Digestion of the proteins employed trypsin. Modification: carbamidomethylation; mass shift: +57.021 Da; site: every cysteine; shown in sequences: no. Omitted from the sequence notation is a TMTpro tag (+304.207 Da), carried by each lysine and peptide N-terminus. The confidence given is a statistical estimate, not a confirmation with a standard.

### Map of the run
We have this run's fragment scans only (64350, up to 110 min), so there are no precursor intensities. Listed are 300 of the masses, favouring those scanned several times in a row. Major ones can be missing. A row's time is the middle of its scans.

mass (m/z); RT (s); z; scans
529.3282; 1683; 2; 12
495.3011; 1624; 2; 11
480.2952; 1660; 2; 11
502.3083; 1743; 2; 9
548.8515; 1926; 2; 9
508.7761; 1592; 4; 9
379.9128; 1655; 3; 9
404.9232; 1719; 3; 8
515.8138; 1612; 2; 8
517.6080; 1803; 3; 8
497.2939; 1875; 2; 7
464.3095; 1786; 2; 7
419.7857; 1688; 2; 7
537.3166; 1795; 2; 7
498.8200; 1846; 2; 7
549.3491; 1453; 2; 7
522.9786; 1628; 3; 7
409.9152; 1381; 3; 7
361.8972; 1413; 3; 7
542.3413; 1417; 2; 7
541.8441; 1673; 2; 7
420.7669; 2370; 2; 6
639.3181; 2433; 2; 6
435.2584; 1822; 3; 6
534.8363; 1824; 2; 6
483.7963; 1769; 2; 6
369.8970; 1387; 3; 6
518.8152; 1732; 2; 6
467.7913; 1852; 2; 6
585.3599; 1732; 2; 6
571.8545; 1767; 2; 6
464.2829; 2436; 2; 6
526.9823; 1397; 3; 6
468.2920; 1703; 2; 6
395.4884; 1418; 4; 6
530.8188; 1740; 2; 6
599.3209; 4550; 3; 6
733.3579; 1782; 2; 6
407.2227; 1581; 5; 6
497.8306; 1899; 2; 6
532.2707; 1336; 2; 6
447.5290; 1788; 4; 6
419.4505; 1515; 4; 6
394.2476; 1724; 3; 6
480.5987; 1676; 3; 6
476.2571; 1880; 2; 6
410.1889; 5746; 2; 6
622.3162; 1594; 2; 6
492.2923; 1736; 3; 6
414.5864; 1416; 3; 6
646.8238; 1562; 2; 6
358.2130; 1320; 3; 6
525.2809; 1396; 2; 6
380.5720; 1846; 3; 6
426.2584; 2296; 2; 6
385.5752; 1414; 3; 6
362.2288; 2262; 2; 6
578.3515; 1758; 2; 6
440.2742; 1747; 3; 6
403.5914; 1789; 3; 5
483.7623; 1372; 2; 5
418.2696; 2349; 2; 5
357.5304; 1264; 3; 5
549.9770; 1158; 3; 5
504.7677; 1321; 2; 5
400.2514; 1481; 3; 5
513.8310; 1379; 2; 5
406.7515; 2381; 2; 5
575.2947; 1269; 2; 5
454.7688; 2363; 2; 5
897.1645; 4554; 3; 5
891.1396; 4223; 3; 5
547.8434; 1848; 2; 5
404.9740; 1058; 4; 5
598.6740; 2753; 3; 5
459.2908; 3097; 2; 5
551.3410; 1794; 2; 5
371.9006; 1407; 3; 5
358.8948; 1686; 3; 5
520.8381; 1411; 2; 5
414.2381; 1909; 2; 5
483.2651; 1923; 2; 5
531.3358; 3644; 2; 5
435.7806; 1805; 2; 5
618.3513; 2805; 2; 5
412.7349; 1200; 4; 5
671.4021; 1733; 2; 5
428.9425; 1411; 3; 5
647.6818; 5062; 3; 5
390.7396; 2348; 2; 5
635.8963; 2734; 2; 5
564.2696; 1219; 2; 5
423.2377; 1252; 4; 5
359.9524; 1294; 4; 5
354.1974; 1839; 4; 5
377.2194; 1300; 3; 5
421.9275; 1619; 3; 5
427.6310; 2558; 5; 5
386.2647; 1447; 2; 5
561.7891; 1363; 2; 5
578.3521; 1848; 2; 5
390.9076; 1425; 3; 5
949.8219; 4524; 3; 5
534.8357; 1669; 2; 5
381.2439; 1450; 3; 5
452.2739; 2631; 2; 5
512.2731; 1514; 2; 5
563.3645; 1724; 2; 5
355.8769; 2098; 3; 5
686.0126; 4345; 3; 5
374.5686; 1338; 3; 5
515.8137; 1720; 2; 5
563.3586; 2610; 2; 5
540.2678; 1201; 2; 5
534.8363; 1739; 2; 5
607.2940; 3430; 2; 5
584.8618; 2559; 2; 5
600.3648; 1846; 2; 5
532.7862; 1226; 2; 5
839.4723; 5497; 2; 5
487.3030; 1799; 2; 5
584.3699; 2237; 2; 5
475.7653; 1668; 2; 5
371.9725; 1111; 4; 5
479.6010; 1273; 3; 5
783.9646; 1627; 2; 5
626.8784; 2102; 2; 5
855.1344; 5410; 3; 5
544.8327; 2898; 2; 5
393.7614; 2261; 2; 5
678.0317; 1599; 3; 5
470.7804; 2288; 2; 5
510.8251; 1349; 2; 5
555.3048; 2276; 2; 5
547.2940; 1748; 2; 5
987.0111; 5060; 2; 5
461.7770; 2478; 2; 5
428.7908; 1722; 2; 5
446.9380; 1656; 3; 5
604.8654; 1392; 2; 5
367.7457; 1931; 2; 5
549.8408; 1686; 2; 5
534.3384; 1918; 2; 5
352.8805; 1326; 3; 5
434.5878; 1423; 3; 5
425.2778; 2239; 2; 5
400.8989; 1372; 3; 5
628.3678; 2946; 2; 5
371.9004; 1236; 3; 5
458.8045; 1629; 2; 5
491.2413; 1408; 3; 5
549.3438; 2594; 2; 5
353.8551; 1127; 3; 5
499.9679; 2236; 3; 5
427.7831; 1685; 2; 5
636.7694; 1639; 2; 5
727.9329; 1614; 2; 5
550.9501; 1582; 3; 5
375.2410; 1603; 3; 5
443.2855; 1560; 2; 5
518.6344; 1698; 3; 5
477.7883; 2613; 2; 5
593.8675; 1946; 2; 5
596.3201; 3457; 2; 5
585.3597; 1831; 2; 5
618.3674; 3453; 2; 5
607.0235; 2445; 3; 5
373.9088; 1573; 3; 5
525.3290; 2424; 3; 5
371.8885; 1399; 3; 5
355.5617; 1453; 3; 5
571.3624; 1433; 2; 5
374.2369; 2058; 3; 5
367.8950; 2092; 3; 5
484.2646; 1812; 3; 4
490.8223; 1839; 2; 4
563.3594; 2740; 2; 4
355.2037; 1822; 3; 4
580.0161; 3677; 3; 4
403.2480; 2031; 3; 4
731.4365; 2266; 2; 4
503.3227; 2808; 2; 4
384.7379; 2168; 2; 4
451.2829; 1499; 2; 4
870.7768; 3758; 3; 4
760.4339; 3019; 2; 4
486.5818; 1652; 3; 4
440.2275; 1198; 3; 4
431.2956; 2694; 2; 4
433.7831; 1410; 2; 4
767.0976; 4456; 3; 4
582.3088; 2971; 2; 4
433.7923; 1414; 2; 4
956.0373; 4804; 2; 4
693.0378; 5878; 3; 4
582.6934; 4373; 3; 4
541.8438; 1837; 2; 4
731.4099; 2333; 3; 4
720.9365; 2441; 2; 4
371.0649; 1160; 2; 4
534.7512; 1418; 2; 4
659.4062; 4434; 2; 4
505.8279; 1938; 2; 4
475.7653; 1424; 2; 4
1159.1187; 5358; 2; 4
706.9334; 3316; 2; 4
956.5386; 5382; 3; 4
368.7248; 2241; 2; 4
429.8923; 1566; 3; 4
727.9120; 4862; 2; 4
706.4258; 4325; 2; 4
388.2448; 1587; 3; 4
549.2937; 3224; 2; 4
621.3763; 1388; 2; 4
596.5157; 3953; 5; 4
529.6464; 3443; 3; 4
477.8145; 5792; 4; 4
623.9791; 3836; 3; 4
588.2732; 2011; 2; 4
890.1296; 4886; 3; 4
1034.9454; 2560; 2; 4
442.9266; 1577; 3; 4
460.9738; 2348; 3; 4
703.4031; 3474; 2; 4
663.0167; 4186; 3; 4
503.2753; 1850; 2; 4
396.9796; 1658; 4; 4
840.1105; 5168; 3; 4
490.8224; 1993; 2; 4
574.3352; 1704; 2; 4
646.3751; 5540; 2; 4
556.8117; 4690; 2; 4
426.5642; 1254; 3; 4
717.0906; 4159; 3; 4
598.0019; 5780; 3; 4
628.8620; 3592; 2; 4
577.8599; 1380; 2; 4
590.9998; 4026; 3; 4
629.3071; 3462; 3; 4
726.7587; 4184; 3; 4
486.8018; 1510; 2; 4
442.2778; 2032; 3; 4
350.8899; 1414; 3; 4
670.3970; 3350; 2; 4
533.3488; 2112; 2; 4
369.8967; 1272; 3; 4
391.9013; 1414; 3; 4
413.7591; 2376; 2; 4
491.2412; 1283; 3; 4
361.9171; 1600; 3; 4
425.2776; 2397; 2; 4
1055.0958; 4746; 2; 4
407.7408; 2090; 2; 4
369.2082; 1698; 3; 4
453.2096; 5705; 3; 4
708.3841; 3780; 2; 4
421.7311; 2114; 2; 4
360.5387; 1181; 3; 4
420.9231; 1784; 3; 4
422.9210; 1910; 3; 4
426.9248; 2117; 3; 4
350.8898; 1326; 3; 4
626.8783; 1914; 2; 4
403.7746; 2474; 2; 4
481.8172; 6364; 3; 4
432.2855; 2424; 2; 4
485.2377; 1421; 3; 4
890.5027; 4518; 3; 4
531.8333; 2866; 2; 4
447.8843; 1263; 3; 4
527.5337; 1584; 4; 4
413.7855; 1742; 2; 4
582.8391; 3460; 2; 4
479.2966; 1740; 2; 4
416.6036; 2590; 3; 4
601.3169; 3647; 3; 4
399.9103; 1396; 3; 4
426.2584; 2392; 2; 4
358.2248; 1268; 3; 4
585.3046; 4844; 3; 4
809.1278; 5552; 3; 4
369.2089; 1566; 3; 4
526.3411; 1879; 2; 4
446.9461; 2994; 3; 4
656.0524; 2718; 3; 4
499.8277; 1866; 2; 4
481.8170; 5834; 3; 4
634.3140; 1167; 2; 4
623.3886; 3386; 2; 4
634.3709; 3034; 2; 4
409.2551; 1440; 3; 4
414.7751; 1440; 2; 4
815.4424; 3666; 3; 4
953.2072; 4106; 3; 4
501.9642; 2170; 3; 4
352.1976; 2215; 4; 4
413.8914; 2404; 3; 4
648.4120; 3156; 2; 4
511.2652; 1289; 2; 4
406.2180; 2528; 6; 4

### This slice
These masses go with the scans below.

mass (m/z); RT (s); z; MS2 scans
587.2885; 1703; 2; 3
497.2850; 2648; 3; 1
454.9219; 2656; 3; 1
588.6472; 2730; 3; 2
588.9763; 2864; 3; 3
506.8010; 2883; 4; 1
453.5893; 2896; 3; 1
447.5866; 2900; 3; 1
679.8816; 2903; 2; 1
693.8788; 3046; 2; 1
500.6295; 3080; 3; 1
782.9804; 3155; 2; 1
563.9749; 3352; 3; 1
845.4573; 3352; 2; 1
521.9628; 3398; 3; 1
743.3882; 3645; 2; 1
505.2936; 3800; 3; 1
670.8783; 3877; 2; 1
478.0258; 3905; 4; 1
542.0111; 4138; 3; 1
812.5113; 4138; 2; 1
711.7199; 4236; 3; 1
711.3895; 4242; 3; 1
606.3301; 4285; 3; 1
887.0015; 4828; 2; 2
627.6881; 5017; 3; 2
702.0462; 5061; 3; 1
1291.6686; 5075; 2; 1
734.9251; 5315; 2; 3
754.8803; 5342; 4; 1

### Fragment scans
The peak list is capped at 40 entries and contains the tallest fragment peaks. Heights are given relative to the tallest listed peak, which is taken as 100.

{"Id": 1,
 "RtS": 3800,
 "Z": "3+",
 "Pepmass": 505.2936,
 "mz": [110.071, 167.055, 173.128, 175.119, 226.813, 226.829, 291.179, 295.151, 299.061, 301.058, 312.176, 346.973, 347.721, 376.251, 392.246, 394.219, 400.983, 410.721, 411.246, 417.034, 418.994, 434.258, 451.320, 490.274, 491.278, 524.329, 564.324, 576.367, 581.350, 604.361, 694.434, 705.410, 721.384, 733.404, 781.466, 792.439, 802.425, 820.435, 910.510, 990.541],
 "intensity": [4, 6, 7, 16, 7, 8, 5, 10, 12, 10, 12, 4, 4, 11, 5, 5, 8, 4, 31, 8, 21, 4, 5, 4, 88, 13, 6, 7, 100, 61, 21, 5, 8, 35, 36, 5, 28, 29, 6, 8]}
Leading candidate: ADLESLGIVHR, 99%
Interpreted peaks: 110.071 (immonium H), 175.119 (y1), 291.179 (y5++), 295.151 (y2-NH3), 312.176 (y2), 347.721 (y6++), 376.251 (b1), 394.219 (y3-NH3), 411.246 (y3), 491.278 (b2), 524.329 (y4), 564.324 (y5-NH3), 576.367 (a3), 581.350 (y5), 604.361 (b3), 694.434 (y6), 705.410 (a4), 733.404 (b4), 781.466 (y7), 792.439 (a5), 802.425 (b5-H2O), 820.435 (b5), 910.510 (y8), 990.541 (b7)

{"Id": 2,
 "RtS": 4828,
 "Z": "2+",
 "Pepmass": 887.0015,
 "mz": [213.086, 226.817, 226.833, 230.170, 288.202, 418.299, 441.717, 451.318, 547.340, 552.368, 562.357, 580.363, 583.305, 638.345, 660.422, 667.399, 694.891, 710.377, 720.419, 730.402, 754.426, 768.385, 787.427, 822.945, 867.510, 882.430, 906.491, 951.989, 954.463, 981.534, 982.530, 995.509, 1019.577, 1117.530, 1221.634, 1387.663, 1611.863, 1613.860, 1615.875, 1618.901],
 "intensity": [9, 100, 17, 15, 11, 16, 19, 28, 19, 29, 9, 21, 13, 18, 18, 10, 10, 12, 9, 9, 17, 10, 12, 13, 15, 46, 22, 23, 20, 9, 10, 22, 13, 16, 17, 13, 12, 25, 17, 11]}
Leading candidate: LELMDISDTK, 99%
Interpreted peaks: 418.299 (b1), 451.318 (y1), 547.340 (b2), 552.368 (y2), 660.422 (b3), 667.399 (y3), 754.426 (y4), 867.510 (y5), 906.491 (b5), 982.530 (y6), 1019.577 (b6), 1221.634 (b8)

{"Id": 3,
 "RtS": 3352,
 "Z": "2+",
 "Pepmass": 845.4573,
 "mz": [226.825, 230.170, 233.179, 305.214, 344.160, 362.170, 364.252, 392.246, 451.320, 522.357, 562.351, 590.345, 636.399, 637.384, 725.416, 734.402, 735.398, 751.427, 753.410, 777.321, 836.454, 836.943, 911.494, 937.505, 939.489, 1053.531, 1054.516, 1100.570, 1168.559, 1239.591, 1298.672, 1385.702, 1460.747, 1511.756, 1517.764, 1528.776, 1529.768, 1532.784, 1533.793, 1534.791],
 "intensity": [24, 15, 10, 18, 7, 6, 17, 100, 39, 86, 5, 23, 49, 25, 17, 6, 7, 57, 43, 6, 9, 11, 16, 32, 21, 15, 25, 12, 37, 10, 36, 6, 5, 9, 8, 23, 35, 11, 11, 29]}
Leading candidate: SPTYWNN(deam)AK, 85%; SPTYWN(deam)NAK, 15%
Interpreted peaks under the best match: 305.214 (whole tag), 344.160 (int PTY-H2O), 362.170 (int PTY), 364.252 (a1), 392.246 (b1), 451.320 (y1), 522.357 (y2), 562.351 (a3), 590.345 (b3), 637.384 (y3), 725.416 (a4), 734.402 (y4-NH3), 735.398 (b4-H2O), 751.427 (y4), 753.410 (b4), 777.321 (int PTYWNN(deam)), 836.454 (parent-H2O++), 836.943 (parent-NH3++), 911.494 (a5), 937.505 (y5), 939.489 (b5), 1053.531 (b6), 1100.570 (y6), 1168.559 (b7), 1239.591 (b8), 1298.672 (y8)

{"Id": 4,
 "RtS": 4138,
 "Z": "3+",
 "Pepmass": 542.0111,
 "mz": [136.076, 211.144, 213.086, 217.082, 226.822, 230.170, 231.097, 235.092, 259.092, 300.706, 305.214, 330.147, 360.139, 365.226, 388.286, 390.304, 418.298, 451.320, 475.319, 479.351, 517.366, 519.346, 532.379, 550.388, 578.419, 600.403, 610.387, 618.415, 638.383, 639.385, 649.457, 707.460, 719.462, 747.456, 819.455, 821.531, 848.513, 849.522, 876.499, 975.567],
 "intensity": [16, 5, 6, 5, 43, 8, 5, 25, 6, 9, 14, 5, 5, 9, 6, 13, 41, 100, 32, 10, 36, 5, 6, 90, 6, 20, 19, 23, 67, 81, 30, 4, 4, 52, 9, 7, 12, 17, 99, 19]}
Leading candidate: IVTEEVVVK, 99%
Interpreted peaks: 213.086 (int TE-H2O), 231.097 (int TE), 259.092 (int EE), 305.214 (whole tag), 360.139 (int TEE), 390.304 (a1), 418.298 (b1), 451.320 (y1), 517.366 (b2), 532.379 (y2-H2O), 550.388 (y2), 600.403 (b3-H2O), 618.415 (b3), 649.457 (y3), 719.462 (a4), 747.456 (b4), 876.499 (b5), 975.567 (b6)

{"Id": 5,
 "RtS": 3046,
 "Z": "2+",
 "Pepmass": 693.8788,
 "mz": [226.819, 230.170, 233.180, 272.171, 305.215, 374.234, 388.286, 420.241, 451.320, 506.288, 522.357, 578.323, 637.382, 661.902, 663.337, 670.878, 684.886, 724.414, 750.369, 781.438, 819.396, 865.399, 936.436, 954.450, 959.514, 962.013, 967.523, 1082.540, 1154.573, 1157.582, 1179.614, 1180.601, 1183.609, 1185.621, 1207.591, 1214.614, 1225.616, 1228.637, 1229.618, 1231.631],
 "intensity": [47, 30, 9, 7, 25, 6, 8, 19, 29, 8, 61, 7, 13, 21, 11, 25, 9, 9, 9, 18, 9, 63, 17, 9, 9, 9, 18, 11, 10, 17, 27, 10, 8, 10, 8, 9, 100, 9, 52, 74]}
Leading candidate: S(fo)WGSDAK, 90%
Interpreted peaks: 305.215 (whole tag), 420.241 (b1), 451.320 (y1), 522.357 (y2), 578.323 (a2), 637.382 (y3), 663.337 (b3), 724.414 (y4), 750.369 (b4), 781.438 (y5), 865.399 (b5), 936.436 (b6), 967.523 (y6)

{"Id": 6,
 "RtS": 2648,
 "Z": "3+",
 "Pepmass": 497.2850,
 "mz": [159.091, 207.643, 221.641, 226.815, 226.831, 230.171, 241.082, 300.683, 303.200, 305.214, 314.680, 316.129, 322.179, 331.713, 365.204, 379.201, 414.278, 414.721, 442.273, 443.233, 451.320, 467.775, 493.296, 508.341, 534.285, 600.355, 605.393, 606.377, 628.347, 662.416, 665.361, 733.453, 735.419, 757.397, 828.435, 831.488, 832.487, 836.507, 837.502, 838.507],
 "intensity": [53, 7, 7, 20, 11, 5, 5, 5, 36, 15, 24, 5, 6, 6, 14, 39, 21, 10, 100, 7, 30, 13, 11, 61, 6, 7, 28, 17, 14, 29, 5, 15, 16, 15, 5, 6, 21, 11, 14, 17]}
Leading candidate: HWQ(deam)AGPGK, 99%
Interpreted peaks: 159.091 (immonium W), 221.641 (b1++), 303.200 (y3++), 305.214 (whole tag), 314.680 (b2++), 316.129 (int WQ(deam)), 331.713 (y4++), 379.201 (b3++), 414.278 (a1), 414.721 (b4++), 442.273 (b1), 443.233 (b5++), 451.320 (y1), 508.341 (y2), 600.355 (a2), 605.393 (y3), 628.347 (b2), 662.416 (y4), 733.453 (y5), 757.397 (b3), 828.435 (b4)

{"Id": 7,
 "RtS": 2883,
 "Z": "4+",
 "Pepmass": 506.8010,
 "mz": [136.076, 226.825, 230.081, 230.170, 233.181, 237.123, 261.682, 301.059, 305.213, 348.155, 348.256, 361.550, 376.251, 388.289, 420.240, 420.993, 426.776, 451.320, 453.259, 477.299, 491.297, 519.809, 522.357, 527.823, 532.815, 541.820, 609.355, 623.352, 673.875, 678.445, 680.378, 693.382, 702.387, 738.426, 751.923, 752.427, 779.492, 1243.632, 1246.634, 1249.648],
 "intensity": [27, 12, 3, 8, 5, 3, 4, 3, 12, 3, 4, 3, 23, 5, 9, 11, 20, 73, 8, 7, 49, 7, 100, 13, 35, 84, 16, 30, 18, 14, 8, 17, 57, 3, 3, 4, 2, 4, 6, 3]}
Leading candidate: DKETYTGVAK, 99%
Interpreted peaks: 136.076 (immonium Y), 261.682 (y2++), 305.213 (whole tag), 420.240 (b1), 426.776 (b2++), 451.320 (y1), 491.297 (b3++), 522.357 (y2), 532.815 (b4-H2O++), 541.820 (b4++), 623.352 (b5++), 673.875 (b6++), 678.445 (y4), 693.382 (b7-H2O++), 702.387 (b7++), 751.923 (b8++), 752.427 (b8++ isotope), 779.492 (y5)

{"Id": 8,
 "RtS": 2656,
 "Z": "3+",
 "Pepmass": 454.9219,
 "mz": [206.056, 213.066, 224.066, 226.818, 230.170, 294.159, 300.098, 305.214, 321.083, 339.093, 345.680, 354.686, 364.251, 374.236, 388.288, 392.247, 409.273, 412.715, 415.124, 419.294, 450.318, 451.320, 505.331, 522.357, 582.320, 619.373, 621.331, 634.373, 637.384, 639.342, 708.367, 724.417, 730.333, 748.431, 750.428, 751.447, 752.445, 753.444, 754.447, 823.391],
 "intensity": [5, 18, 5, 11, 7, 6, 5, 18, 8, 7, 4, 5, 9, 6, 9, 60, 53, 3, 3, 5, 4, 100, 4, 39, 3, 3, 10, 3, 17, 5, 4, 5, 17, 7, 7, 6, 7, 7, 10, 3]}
Compared with scan 5, this peptide measures about 24.00 Da lighter. Shared peaks include that scan's y1, y2, y3 and y4. Shifted by that mass: scan 5's b3 to 639.342.
Leading candidate: SW(kyn)GSDAK, 90%
Interpreted peaks: 305.214 (whole tag), 364.251 (a1), 392.247 (b1), 451.320 (y1), 505.331 (y2-NH3), 522.357 (y2), 582.320 (b2), 619.373 (y3-H2O), 621.331 (b3-H2O), 637.384 (y3), 639.342 (b3), 708.367 (b4-H2O), 724.417 (y4), 823.391 (b5-H2O)

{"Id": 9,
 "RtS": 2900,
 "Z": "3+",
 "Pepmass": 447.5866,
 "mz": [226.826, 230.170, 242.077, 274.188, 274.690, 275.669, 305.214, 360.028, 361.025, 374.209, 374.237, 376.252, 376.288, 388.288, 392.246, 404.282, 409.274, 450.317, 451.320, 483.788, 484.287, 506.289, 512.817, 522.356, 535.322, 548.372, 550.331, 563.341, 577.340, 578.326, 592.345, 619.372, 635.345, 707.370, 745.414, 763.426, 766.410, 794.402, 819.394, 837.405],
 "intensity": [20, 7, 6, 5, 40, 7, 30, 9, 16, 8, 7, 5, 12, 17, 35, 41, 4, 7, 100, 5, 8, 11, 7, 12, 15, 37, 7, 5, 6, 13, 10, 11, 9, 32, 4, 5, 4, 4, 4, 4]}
Relative to scan 8, the neutral mass is about 22.01 Da lighter. The peaks in common include that scan's b1, y1 and y2.
Leading candidate: SWGSD(-h2o)AK, 75%; SWGS(-h2o)DAK, 15%
Interpreted peaks under the best match: 242.077 (int GSD(-h2o)), 305.214 (whole tag), 392.246 (b1), 451.320 (y1), 522.356 (y2), 550.331 (a2), 578.326 (b2), 619.372 (y3), 635.345 (b3), 745.414 (y5-H2O), 763.426 (y5), 819.394 (b5)

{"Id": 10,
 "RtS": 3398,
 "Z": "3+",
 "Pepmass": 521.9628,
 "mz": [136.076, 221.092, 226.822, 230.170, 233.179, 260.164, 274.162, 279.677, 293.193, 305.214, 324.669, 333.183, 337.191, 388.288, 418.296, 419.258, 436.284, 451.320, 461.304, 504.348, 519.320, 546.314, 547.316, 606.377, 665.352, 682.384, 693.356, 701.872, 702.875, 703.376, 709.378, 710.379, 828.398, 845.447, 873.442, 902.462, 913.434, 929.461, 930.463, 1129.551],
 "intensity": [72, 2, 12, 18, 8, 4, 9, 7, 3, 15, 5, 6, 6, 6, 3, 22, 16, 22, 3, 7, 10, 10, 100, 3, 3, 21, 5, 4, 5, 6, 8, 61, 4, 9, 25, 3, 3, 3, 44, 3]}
Leading candidate: ITSLGDDLNRR, 90%
Interpreted peaks: 279.677 (y4++), 305.214 (whole tag), 337.191 (y5++), 418.296 (b1), 606.377 (b3), 828.398 (y7-NH3), 1129.551 (y10-NH3)

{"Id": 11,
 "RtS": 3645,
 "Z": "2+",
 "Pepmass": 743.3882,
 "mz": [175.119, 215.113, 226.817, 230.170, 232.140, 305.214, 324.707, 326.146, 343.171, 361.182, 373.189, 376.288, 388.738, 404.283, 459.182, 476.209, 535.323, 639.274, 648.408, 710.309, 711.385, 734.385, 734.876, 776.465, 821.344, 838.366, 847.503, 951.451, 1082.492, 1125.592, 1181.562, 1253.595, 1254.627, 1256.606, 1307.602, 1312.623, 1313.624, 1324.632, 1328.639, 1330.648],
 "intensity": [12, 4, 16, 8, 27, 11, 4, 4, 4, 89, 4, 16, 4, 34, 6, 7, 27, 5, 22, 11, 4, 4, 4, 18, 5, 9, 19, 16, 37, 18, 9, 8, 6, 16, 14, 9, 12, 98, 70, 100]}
Leading candidate: VMLQAYDEGR, 99%
Interpreted peaks: 175.119 (y1), 215.113 (y2-NH3), 232.140 (y2), 305.214 (whole tag), 343.171 (y3-H2O), 361.182 (y3), 373.189 (int MLQ), 376.288 (a1), 404.283 (b1), 459.182 (y4-NH3), 476.209 (y4), 535.323 (b2), 639.274 (y5), 648.408 (b3), 710.309 (y6), 734.385 (parent-H2O++), 734.876 (parent-NH3++), 776.465 (b4), 821.344 (y7-NH3), 838.366 (y7), 847.503 (b5), 951.451 (y8), 1082.492 (y9), 1125.592 (b7), 1254.627 (b8)

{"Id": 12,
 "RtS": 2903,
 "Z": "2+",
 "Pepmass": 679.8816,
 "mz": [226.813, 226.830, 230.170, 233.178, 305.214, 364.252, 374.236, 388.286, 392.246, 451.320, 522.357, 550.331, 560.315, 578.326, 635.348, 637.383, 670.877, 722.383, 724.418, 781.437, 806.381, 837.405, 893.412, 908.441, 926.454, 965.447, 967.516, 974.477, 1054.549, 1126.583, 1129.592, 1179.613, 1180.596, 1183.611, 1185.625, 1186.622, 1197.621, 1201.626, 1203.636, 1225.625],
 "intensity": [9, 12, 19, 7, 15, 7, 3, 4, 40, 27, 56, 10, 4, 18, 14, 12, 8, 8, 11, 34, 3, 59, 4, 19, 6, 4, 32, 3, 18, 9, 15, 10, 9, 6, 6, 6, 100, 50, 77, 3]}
Compared with scan 8, the neutral mass is about 4.00 Da lighter. Recurring here: scan 8's b1, y1, y2, y3 and y4. Moved by the same mass: scan 8's b2 to 578.326, b3 to 635.348.
Leading candidate: SWGSDAK, 99%
Interpreted peaks: 305.214 (whole tag), 364.252 (a1), 392.246 (b1), 451.320 (y1), 522.357 (y2), 550.331 (a2), 560.315 (b2-H2O), 578.326 (b2), 635.348 (b3), 637.383 (y3), 670.877 (parent-H2O++), 722.383 (b4), 724.418 (y4), 781.437 (y5), 837.405 (b5), 908.441 (b6), 967.516 (y6)

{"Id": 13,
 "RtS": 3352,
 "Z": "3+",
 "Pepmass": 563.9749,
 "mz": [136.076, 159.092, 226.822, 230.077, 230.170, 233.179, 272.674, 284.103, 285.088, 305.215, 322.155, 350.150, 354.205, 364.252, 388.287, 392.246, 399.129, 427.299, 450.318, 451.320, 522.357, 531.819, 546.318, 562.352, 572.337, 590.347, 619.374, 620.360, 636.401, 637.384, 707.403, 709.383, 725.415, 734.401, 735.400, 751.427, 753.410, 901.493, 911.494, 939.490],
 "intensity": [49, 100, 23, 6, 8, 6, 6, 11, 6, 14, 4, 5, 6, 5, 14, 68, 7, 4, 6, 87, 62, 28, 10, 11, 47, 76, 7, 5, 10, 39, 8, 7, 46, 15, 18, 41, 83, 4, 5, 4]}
The same neutral mass as scan 3, at another charge and at about the same time. Recurring here: that scan's b1, b3, b4, b5, y1, y2, y3 and y4.
Leading candidate: SPTYWNN(deam)AK, 75%; SPTYWN(deam)NAK, 25%
Interpreted peaks under the best match: 136.076 (immonium Y), 159.092 (immonium W), 230.077 (int NN(deam)), 305.215 (whole tag), 322.155 (int YW-CO), 350.150 (int YW), 364.252 (a1), 392.246 (b1), 451.320 (y1), 522.357 (y2), 562.352 (a3), 572.337 (b3-H2O), 590.347 (b3), 619.374 (y3-H2O), 620.360 (y3-NH3), 637.384 (y3), 725.415 (a4), 734.401 (y4-NH3), 735.400 (b4-H2O), 751.427 (y4), 753.410 (b4), 911.494 (a5), 939.490 (b5)

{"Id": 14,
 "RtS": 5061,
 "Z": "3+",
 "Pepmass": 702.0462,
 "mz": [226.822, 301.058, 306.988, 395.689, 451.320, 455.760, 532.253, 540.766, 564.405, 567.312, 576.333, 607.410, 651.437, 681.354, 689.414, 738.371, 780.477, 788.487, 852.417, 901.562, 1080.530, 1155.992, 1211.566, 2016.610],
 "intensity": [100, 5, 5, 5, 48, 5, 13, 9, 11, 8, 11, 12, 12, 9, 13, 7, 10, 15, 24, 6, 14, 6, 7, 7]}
Leading candidate: DFNGNIDMLESLK, 99%
Interpreted peaks: 451.320 (y1), 564.405 (y2), 567.312 (b2), 651.437 (y3), 681.354 (b3), 738.371 (b4), 780.477 (y4), 852.417 (b5), 1080.530 (b7), 1211.566 (b8)

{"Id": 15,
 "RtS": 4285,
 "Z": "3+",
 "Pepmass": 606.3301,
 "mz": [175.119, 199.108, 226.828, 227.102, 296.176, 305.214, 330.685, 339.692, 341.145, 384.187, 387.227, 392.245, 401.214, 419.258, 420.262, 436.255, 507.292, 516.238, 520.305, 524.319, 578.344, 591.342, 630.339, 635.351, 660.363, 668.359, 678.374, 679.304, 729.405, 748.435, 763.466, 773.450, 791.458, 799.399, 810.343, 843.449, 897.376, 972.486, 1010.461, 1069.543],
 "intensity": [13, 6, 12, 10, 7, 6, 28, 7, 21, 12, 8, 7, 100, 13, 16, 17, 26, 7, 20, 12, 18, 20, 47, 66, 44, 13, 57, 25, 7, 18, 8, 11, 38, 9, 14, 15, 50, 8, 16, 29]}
Leading candidate: MAQIPENVPMNLR, 99%
Interpreted peaks: 175.119 (y1), 305.214 (whole tag), 341.145 (int PEN), 436.255 (b1), 507.292 (b2), 630.339 (y5), 635.351 (b3), 729.405 (y6), 748.435 (b4), 843.449 (y7), 972.486 (y8), 1069.543 (y9)

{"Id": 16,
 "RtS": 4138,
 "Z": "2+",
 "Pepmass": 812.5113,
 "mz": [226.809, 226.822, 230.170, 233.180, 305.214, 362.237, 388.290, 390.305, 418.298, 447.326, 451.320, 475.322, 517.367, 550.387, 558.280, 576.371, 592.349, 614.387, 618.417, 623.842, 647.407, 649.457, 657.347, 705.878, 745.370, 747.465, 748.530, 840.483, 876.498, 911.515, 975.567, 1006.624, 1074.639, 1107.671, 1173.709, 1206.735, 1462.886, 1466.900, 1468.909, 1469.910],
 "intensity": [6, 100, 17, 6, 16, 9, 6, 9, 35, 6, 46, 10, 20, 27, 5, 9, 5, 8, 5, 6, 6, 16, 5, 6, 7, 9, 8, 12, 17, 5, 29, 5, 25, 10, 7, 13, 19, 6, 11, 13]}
Same neutral mass as scan 4, at another charge and at about the same time. Shared peaks include scan 4's b2, b3, b4, b5, b6, y1, y2 and y3.
Leading candidate: IVTEEVVVK, 99%
Interpreted peaks: 305.214 (whole tag), 390.305 (a1), 418.298 (b1), 451.320 (y1), 517.367 (b2), 550.387 (y2), 618.417 (b3), 649.457 (y3), 747.465 (b4), 748.530 (y4), 876.498 (b5), 975.567 (b6), 1006.624 (y6), 1074.639 (b7), 1107.671 (y7), 1173.709 (b8), 1206.735 (y8)

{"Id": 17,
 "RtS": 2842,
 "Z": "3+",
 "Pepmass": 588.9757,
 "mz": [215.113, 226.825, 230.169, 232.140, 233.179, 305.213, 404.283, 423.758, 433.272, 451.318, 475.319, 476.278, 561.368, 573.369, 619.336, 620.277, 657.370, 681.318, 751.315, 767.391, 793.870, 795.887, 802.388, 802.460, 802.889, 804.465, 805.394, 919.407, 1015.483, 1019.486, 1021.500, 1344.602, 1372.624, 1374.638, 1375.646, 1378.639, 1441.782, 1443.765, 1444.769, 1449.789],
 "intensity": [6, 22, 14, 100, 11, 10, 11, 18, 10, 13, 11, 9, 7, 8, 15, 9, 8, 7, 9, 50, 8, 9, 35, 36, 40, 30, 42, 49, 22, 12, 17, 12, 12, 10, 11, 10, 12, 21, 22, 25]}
Leading candidate: VASQRPAMWSN(deam)GR, 99%
Interpreted peaks: 215.113 (y2-NH3), 232.140 (y2), 305.213 (whole tag), 404.283 (b1), 423.758 (b5++), 475.319 (b2), 620.277 (y5), 681.318 (y12++), 751.315 (y6), 767.391 (b11++), 919.407 (y8), 1344.602 (y12-NH3)

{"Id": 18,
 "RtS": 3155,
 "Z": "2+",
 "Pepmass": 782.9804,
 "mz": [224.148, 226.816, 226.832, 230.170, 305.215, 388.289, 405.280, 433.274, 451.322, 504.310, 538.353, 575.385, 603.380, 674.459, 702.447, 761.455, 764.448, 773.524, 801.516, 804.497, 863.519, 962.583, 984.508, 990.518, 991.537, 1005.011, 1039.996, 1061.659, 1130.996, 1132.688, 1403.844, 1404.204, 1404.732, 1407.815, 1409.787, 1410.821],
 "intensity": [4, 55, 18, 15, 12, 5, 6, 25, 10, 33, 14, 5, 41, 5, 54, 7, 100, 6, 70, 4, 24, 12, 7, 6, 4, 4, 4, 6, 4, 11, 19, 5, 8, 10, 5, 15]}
Leading candidate: QAVVVPESK, 99%
Interpreted peaks: 305.215 (whole tag), 405.280 (a1), 433.274 (b1), 451.322 (y1), 504.310 (b2), 538.353 (y2), 575.385 (a3), 603.380 (b3), 702.447 (b4), 764.448 (y4), 773.524 (a5), 801.516 (b5), 863.519 (y5), 962.583 (y6), 1061.659 (y7), 1132.688 (y8)

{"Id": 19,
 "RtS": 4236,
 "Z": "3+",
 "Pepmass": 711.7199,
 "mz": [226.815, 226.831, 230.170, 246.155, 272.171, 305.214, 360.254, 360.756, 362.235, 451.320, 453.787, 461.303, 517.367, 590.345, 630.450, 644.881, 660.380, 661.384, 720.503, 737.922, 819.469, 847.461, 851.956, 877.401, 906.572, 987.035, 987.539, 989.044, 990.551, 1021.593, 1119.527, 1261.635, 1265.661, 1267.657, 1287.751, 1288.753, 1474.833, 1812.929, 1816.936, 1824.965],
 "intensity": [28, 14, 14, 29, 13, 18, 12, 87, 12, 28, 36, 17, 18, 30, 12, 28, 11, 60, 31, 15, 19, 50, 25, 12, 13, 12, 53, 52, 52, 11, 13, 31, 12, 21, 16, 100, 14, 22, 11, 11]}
Leading candidate: no peptide assigned

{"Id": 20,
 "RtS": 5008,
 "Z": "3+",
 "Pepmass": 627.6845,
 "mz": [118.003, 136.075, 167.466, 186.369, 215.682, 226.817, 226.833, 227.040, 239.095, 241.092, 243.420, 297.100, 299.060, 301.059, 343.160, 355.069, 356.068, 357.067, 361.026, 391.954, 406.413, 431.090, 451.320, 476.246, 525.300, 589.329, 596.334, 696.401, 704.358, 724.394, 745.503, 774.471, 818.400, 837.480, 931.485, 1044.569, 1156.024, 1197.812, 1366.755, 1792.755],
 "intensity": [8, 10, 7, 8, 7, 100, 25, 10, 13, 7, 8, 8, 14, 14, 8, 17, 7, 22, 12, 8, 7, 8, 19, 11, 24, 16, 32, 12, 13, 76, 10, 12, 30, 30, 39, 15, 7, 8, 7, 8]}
Leading candidate: YGAQIIINDITAER, 99%
Interpreted peaks: 136.075 (immonium Y), 343.160 (int IND), 476.246 (y4), 525.300 (b2), 589.329 (y5), 596.334 (b3), 696.401 (a4), 704.358 (y6), 724.394 (b4), 818.400 (y7), 837.480 (b5), 931.485 (y8), 1044.569 (y9)

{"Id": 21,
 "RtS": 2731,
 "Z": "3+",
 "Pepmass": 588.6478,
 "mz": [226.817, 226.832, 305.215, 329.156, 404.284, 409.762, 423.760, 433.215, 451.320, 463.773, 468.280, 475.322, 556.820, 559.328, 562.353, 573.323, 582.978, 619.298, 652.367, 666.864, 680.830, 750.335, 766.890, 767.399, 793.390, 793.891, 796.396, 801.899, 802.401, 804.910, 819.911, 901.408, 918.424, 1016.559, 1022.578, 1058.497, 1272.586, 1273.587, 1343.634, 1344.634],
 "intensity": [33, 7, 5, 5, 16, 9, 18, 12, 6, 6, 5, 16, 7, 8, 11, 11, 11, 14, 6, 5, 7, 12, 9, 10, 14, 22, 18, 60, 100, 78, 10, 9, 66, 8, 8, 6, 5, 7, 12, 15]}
Compared with scan 17, the neutral mass is about 0.98 Da lighter. The peaks in common include scan 17's b1, b2 and b5++. Shifted by that mass, divided by the ion's charge: that scan's y5 to 619.298, y6 to 750.335, y8 to 918.424, y12++ to 680.830.
Leading candidate: VASQRPAMWSNGR, 99%
Interpreted peaks: 305.215 (whole tag), 329.156 (y3-NH3), 404.284 (b1), 423.760 (b5++), 433.215 (y4), 463.773 (b6-NH3++), 475.322 (b2), 562.353 (b3), 573.323 (b8++), 582.978 (parent-NH3+++), 619.298 (y5), 680.830 (y12++), 750.335 (y6), 901.408 (y8-NH3), 918.424 (y8), 1272.586 (y11-NH3), 1273.587 (y11-NH3 isotope), 1343.634 (y12-NH3), 1344.634 (y12-NH3 isotope)

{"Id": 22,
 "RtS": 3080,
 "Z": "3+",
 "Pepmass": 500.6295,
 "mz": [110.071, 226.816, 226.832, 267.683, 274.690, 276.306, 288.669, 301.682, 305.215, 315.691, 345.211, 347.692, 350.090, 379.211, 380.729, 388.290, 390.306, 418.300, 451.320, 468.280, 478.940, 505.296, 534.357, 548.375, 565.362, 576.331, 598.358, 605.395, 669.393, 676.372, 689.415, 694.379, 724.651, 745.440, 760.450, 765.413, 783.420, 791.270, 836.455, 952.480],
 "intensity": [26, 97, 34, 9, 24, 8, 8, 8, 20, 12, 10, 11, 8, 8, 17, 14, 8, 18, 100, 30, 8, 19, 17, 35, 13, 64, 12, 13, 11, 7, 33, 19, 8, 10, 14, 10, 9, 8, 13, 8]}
Leading candidate: AEAIAAAM(ox)K, 99%
Interpreted peaks: 305.215 (whole tag), 451.320 (y1), 505.296 (b2), 534.357 (y2-CH4SO), 576.331 (b3), 598.358 (y2), 605.395 (y3-CH4SO), 669.393 (y3), 689.415 (b4), 760.450 (b5)

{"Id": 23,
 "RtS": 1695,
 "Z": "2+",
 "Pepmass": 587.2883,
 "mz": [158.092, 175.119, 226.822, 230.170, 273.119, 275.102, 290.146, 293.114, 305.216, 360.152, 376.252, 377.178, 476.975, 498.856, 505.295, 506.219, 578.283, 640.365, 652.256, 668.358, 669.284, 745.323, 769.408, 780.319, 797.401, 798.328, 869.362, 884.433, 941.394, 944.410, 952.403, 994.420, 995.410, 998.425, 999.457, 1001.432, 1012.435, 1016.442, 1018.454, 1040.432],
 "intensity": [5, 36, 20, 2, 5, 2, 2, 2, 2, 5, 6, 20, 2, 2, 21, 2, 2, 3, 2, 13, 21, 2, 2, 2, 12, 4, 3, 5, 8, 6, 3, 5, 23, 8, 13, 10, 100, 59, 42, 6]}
Leading candidate: AEYESDR, 99%
Interpreted peaks: 158.092 (y1-NH3), 175.119 (y1), 273.119 (y2-NH3), 290.146 (y2), 305.216 (whole tag), 360.152 (y3-NH3), 376.252 (b1), 377.178 (y3), 505.295 (b2), 506.219 (y4), 578.283 (parent-H2O++), 640.365 (a3), 652.256 (y5-NH3), 668.358 (b3), 669.284 (y5), 769.408 (a4), 780.319 (y6-H2O), 797.401 (b4), 798.328 (y6), 884.433 (b5), 999.457 (b6)

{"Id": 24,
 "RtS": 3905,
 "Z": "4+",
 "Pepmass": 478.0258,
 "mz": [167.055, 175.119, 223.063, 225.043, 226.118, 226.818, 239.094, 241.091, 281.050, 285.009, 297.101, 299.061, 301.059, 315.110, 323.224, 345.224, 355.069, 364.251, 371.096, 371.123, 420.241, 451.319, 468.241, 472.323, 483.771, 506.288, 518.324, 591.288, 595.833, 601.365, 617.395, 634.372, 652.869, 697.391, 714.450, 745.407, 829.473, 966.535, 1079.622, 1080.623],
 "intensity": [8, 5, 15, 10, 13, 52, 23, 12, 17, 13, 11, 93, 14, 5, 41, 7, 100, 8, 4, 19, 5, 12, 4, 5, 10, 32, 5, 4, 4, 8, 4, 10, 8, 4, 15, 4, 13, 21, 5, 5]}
Leading candidate: NSVPQIHDIELAIR, 75%; NSVPQLHDIEIAIR, 20%
Interpreted peaks under the best match: 175.119 (y1), 472.323 (y4), 483.771 (y8++), 506.288 (b2), 591.288 (int PQIHD), 595.833 (y10-NH3++), 601.365 (y5), 652.869 (y11++), 714.450 (y6), 829.473 (y7), 966.535 (y8), 1079.622 (y9), 1080.623 (y9 isotope)

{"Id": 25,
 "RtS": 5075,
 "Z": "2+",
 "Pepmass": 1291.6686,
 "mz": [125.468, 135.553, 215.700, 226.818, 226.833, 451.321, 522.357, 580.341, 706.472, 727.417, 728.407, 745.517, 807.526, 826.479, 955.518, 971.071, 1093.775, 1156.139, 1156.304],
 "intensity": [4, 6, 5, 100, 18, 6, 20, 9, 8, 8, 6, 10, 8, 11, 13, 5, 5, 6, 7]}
Leading candidate: GFAFVEMSTDDEAATAIAK, 90%
Interpreted peaks: 451.321 (y1), 522.357 (y2), 580.341 (b3), 706.472 (y4), 727.417 (b4), 807.526 (y5), 826.479 (b5), 955.518 (b6)

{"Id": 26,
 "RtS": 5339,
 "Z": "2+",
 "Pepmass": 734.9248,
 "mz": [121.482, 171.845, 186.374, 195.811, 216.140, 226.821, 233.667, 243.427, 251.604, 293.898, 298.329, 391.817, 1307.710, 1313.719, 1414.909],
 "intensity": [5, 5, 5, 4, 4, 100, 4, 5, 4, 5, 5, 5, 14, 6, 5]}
Leading candidate: no confident match

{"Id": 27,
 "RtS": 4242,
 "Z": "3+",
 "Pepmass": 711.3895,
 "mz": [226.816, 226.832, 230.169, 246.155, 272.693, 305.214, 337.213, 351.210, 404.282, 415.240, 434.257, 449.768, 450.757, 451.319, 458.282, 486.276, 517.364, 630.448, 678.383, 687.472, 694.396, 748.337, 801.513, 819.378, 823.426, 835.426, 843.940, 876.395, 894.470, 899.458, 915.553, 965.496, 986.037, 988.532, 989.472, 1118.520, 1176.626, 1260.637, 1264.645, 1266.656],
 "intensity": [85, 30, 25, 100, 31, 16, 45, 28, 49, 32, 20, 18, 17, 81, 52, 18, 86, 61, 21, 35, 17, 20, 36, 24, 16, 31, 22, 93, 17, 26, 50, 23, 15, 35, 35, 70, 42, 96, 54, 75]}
Leading candidate: VIIGNNVELGANCAIDR, 99%
Interpreted peaks: 305.214 (whole tag), 404.282 (b1), 517.364 (b2), 630.448 (b3), 687.472 (b4), 748.337 (y6), 801.513 (b5), 819.378 (y7), 876.395 (y8), 915.553 (b6), 989.472 (y9), 1118.520 (y10)

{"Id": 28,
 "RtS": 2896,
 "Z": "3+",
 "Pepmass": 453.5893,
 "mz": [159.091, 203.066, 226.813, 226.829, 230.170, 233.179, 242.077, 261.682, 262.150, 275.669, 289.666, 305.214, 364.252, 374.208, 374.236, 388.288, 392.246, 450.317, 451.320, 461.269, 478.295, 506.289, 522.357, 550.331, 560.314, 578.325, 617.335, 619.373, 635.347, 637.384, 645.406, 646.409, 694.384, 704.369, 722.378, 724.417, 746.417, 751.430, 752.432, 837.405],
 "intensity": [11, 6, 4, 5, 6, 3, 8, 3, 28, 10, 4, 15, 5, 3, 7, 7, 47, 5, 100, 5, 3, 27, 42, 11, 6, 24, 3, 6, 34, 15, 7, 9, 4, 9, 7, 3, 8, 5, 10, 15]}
The same neutral mass as scan 12, at another charge and at about the same time. The peaks in common include that scan's b2, b3, b4, b5, y1, y2, y3 and y4.
Leading candidate: SWGSDAK, 99%
Interpreted peaks: 159.091 (immonium W), 203.066 (int SD), 261.682 (y2++), 305.214 (whole tag), 364.252 (a1), 392.246 (b1), 451.320 (y1), 522.357 (y2), 550.331 (a2), 560.314 (b2-H2O), 578.325 (b2), 617.335 (b3-H2O), 619.373 (y3-H2O), 635.347 (b3), 637.384 (y3), 694.384 (a4), 704.369 (b4-H2O), 722.378 (b4), 724.417 (y4), 837.405 (b5)

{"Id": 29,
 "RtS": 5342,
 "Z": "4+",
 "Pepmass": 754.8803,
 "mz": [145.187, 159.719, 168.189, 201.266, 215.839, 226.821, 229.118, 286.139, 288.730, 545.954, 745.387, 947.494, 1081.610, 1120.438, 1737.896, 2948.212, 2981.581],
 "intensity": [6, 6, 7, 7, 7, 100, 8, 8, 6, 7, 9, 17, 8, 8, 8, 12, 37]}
Leading candidate: no peptide assigned

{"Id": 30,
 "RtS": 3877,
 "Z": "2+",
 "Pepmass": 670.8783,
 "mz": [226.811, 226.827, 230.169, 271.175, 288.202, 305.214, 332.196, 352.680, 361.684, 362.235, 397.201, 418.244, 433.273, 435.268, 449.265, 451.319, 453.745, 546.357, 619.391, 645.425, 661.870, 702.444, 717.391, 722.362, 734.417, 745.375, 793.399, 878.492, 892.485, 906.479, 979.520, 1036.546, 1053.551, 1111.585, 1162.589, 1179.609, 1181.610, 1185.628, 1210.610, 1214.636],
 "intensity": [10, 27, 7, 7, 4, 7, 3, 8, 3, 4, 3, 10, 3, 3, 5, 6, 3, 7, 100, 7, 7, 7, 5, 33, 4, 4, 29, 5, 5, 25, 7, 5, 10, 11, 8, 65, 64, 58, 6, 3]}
Leading candidate: GSGTDALFLR, 99%
Interpreted peaks: 271.175 (y2-NH3), 288.202 (y2), 305.214 (whole tag), 332.196 (int ALF), 362.235 (b1), 435.268 (y3), 449.265 (b2), 619.391 (y5), 661.870 (parent-H2O++), 717.391 (y6-NH3), 722.362 (b5), 734.417 (y6), 793.399 (b6), 878.492 (a7), 892.485 (y8), 906.479 (b7), 979.520 (y9), 1053.551 (b8)

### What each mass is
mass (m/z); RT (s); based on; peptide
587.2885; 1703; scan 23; AEYESDR
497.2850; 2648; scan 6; HWQ(deam)AGPGK
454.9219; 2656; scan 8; SW(kyn)GSDAK
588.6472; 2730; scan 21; VASQRPAMWSNGR
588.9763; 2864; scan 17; VASQRPAMWSN(deam)GR
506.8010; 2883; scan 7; DKETYTGVAK
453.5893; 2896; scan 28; SWGSDAK
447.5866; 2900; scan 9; SWGSD(-h2o)AK (site uncertain)
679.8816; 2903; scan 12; SWGSDAK
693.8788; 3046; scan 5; S(fo)WGSDAK
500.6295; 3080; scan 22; AEAIAAAM(ox)K
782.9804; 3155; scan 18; QAVVVPESK
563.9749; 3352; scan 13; SPTYWNN(deam)AK (site uncertain)
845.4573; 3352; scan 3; SPTYWNN(deam)AK (site uncertain)
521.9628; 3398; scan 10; ITSLGDDLNRR
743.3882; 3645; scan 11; VMLQAYDEGR
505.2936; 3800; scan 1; ADLESLGIVHR
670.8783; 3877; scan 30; GSGTDALFLR
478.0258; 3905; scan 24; NSVPQIHDIELAIR (I or L uncertain)
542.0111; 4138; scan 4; IVTEEVVVK
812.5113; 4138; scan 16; IVTEEVVVK
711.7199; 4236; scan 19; unlabelled
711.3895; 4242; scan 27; VIIGNNVELGANCAIDR
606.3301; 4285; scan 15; MAQIPENVPMNLR
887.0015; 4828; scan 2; LELMDISDTK
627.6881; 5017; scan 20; YGAQIIINDITAER
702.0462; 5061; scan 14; DFNGNIDMLESLK
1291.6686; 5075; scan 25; GFAFVEMSTDDEAATAIAK
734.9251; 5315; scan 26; unlabelled
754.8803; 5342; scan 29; unlabelled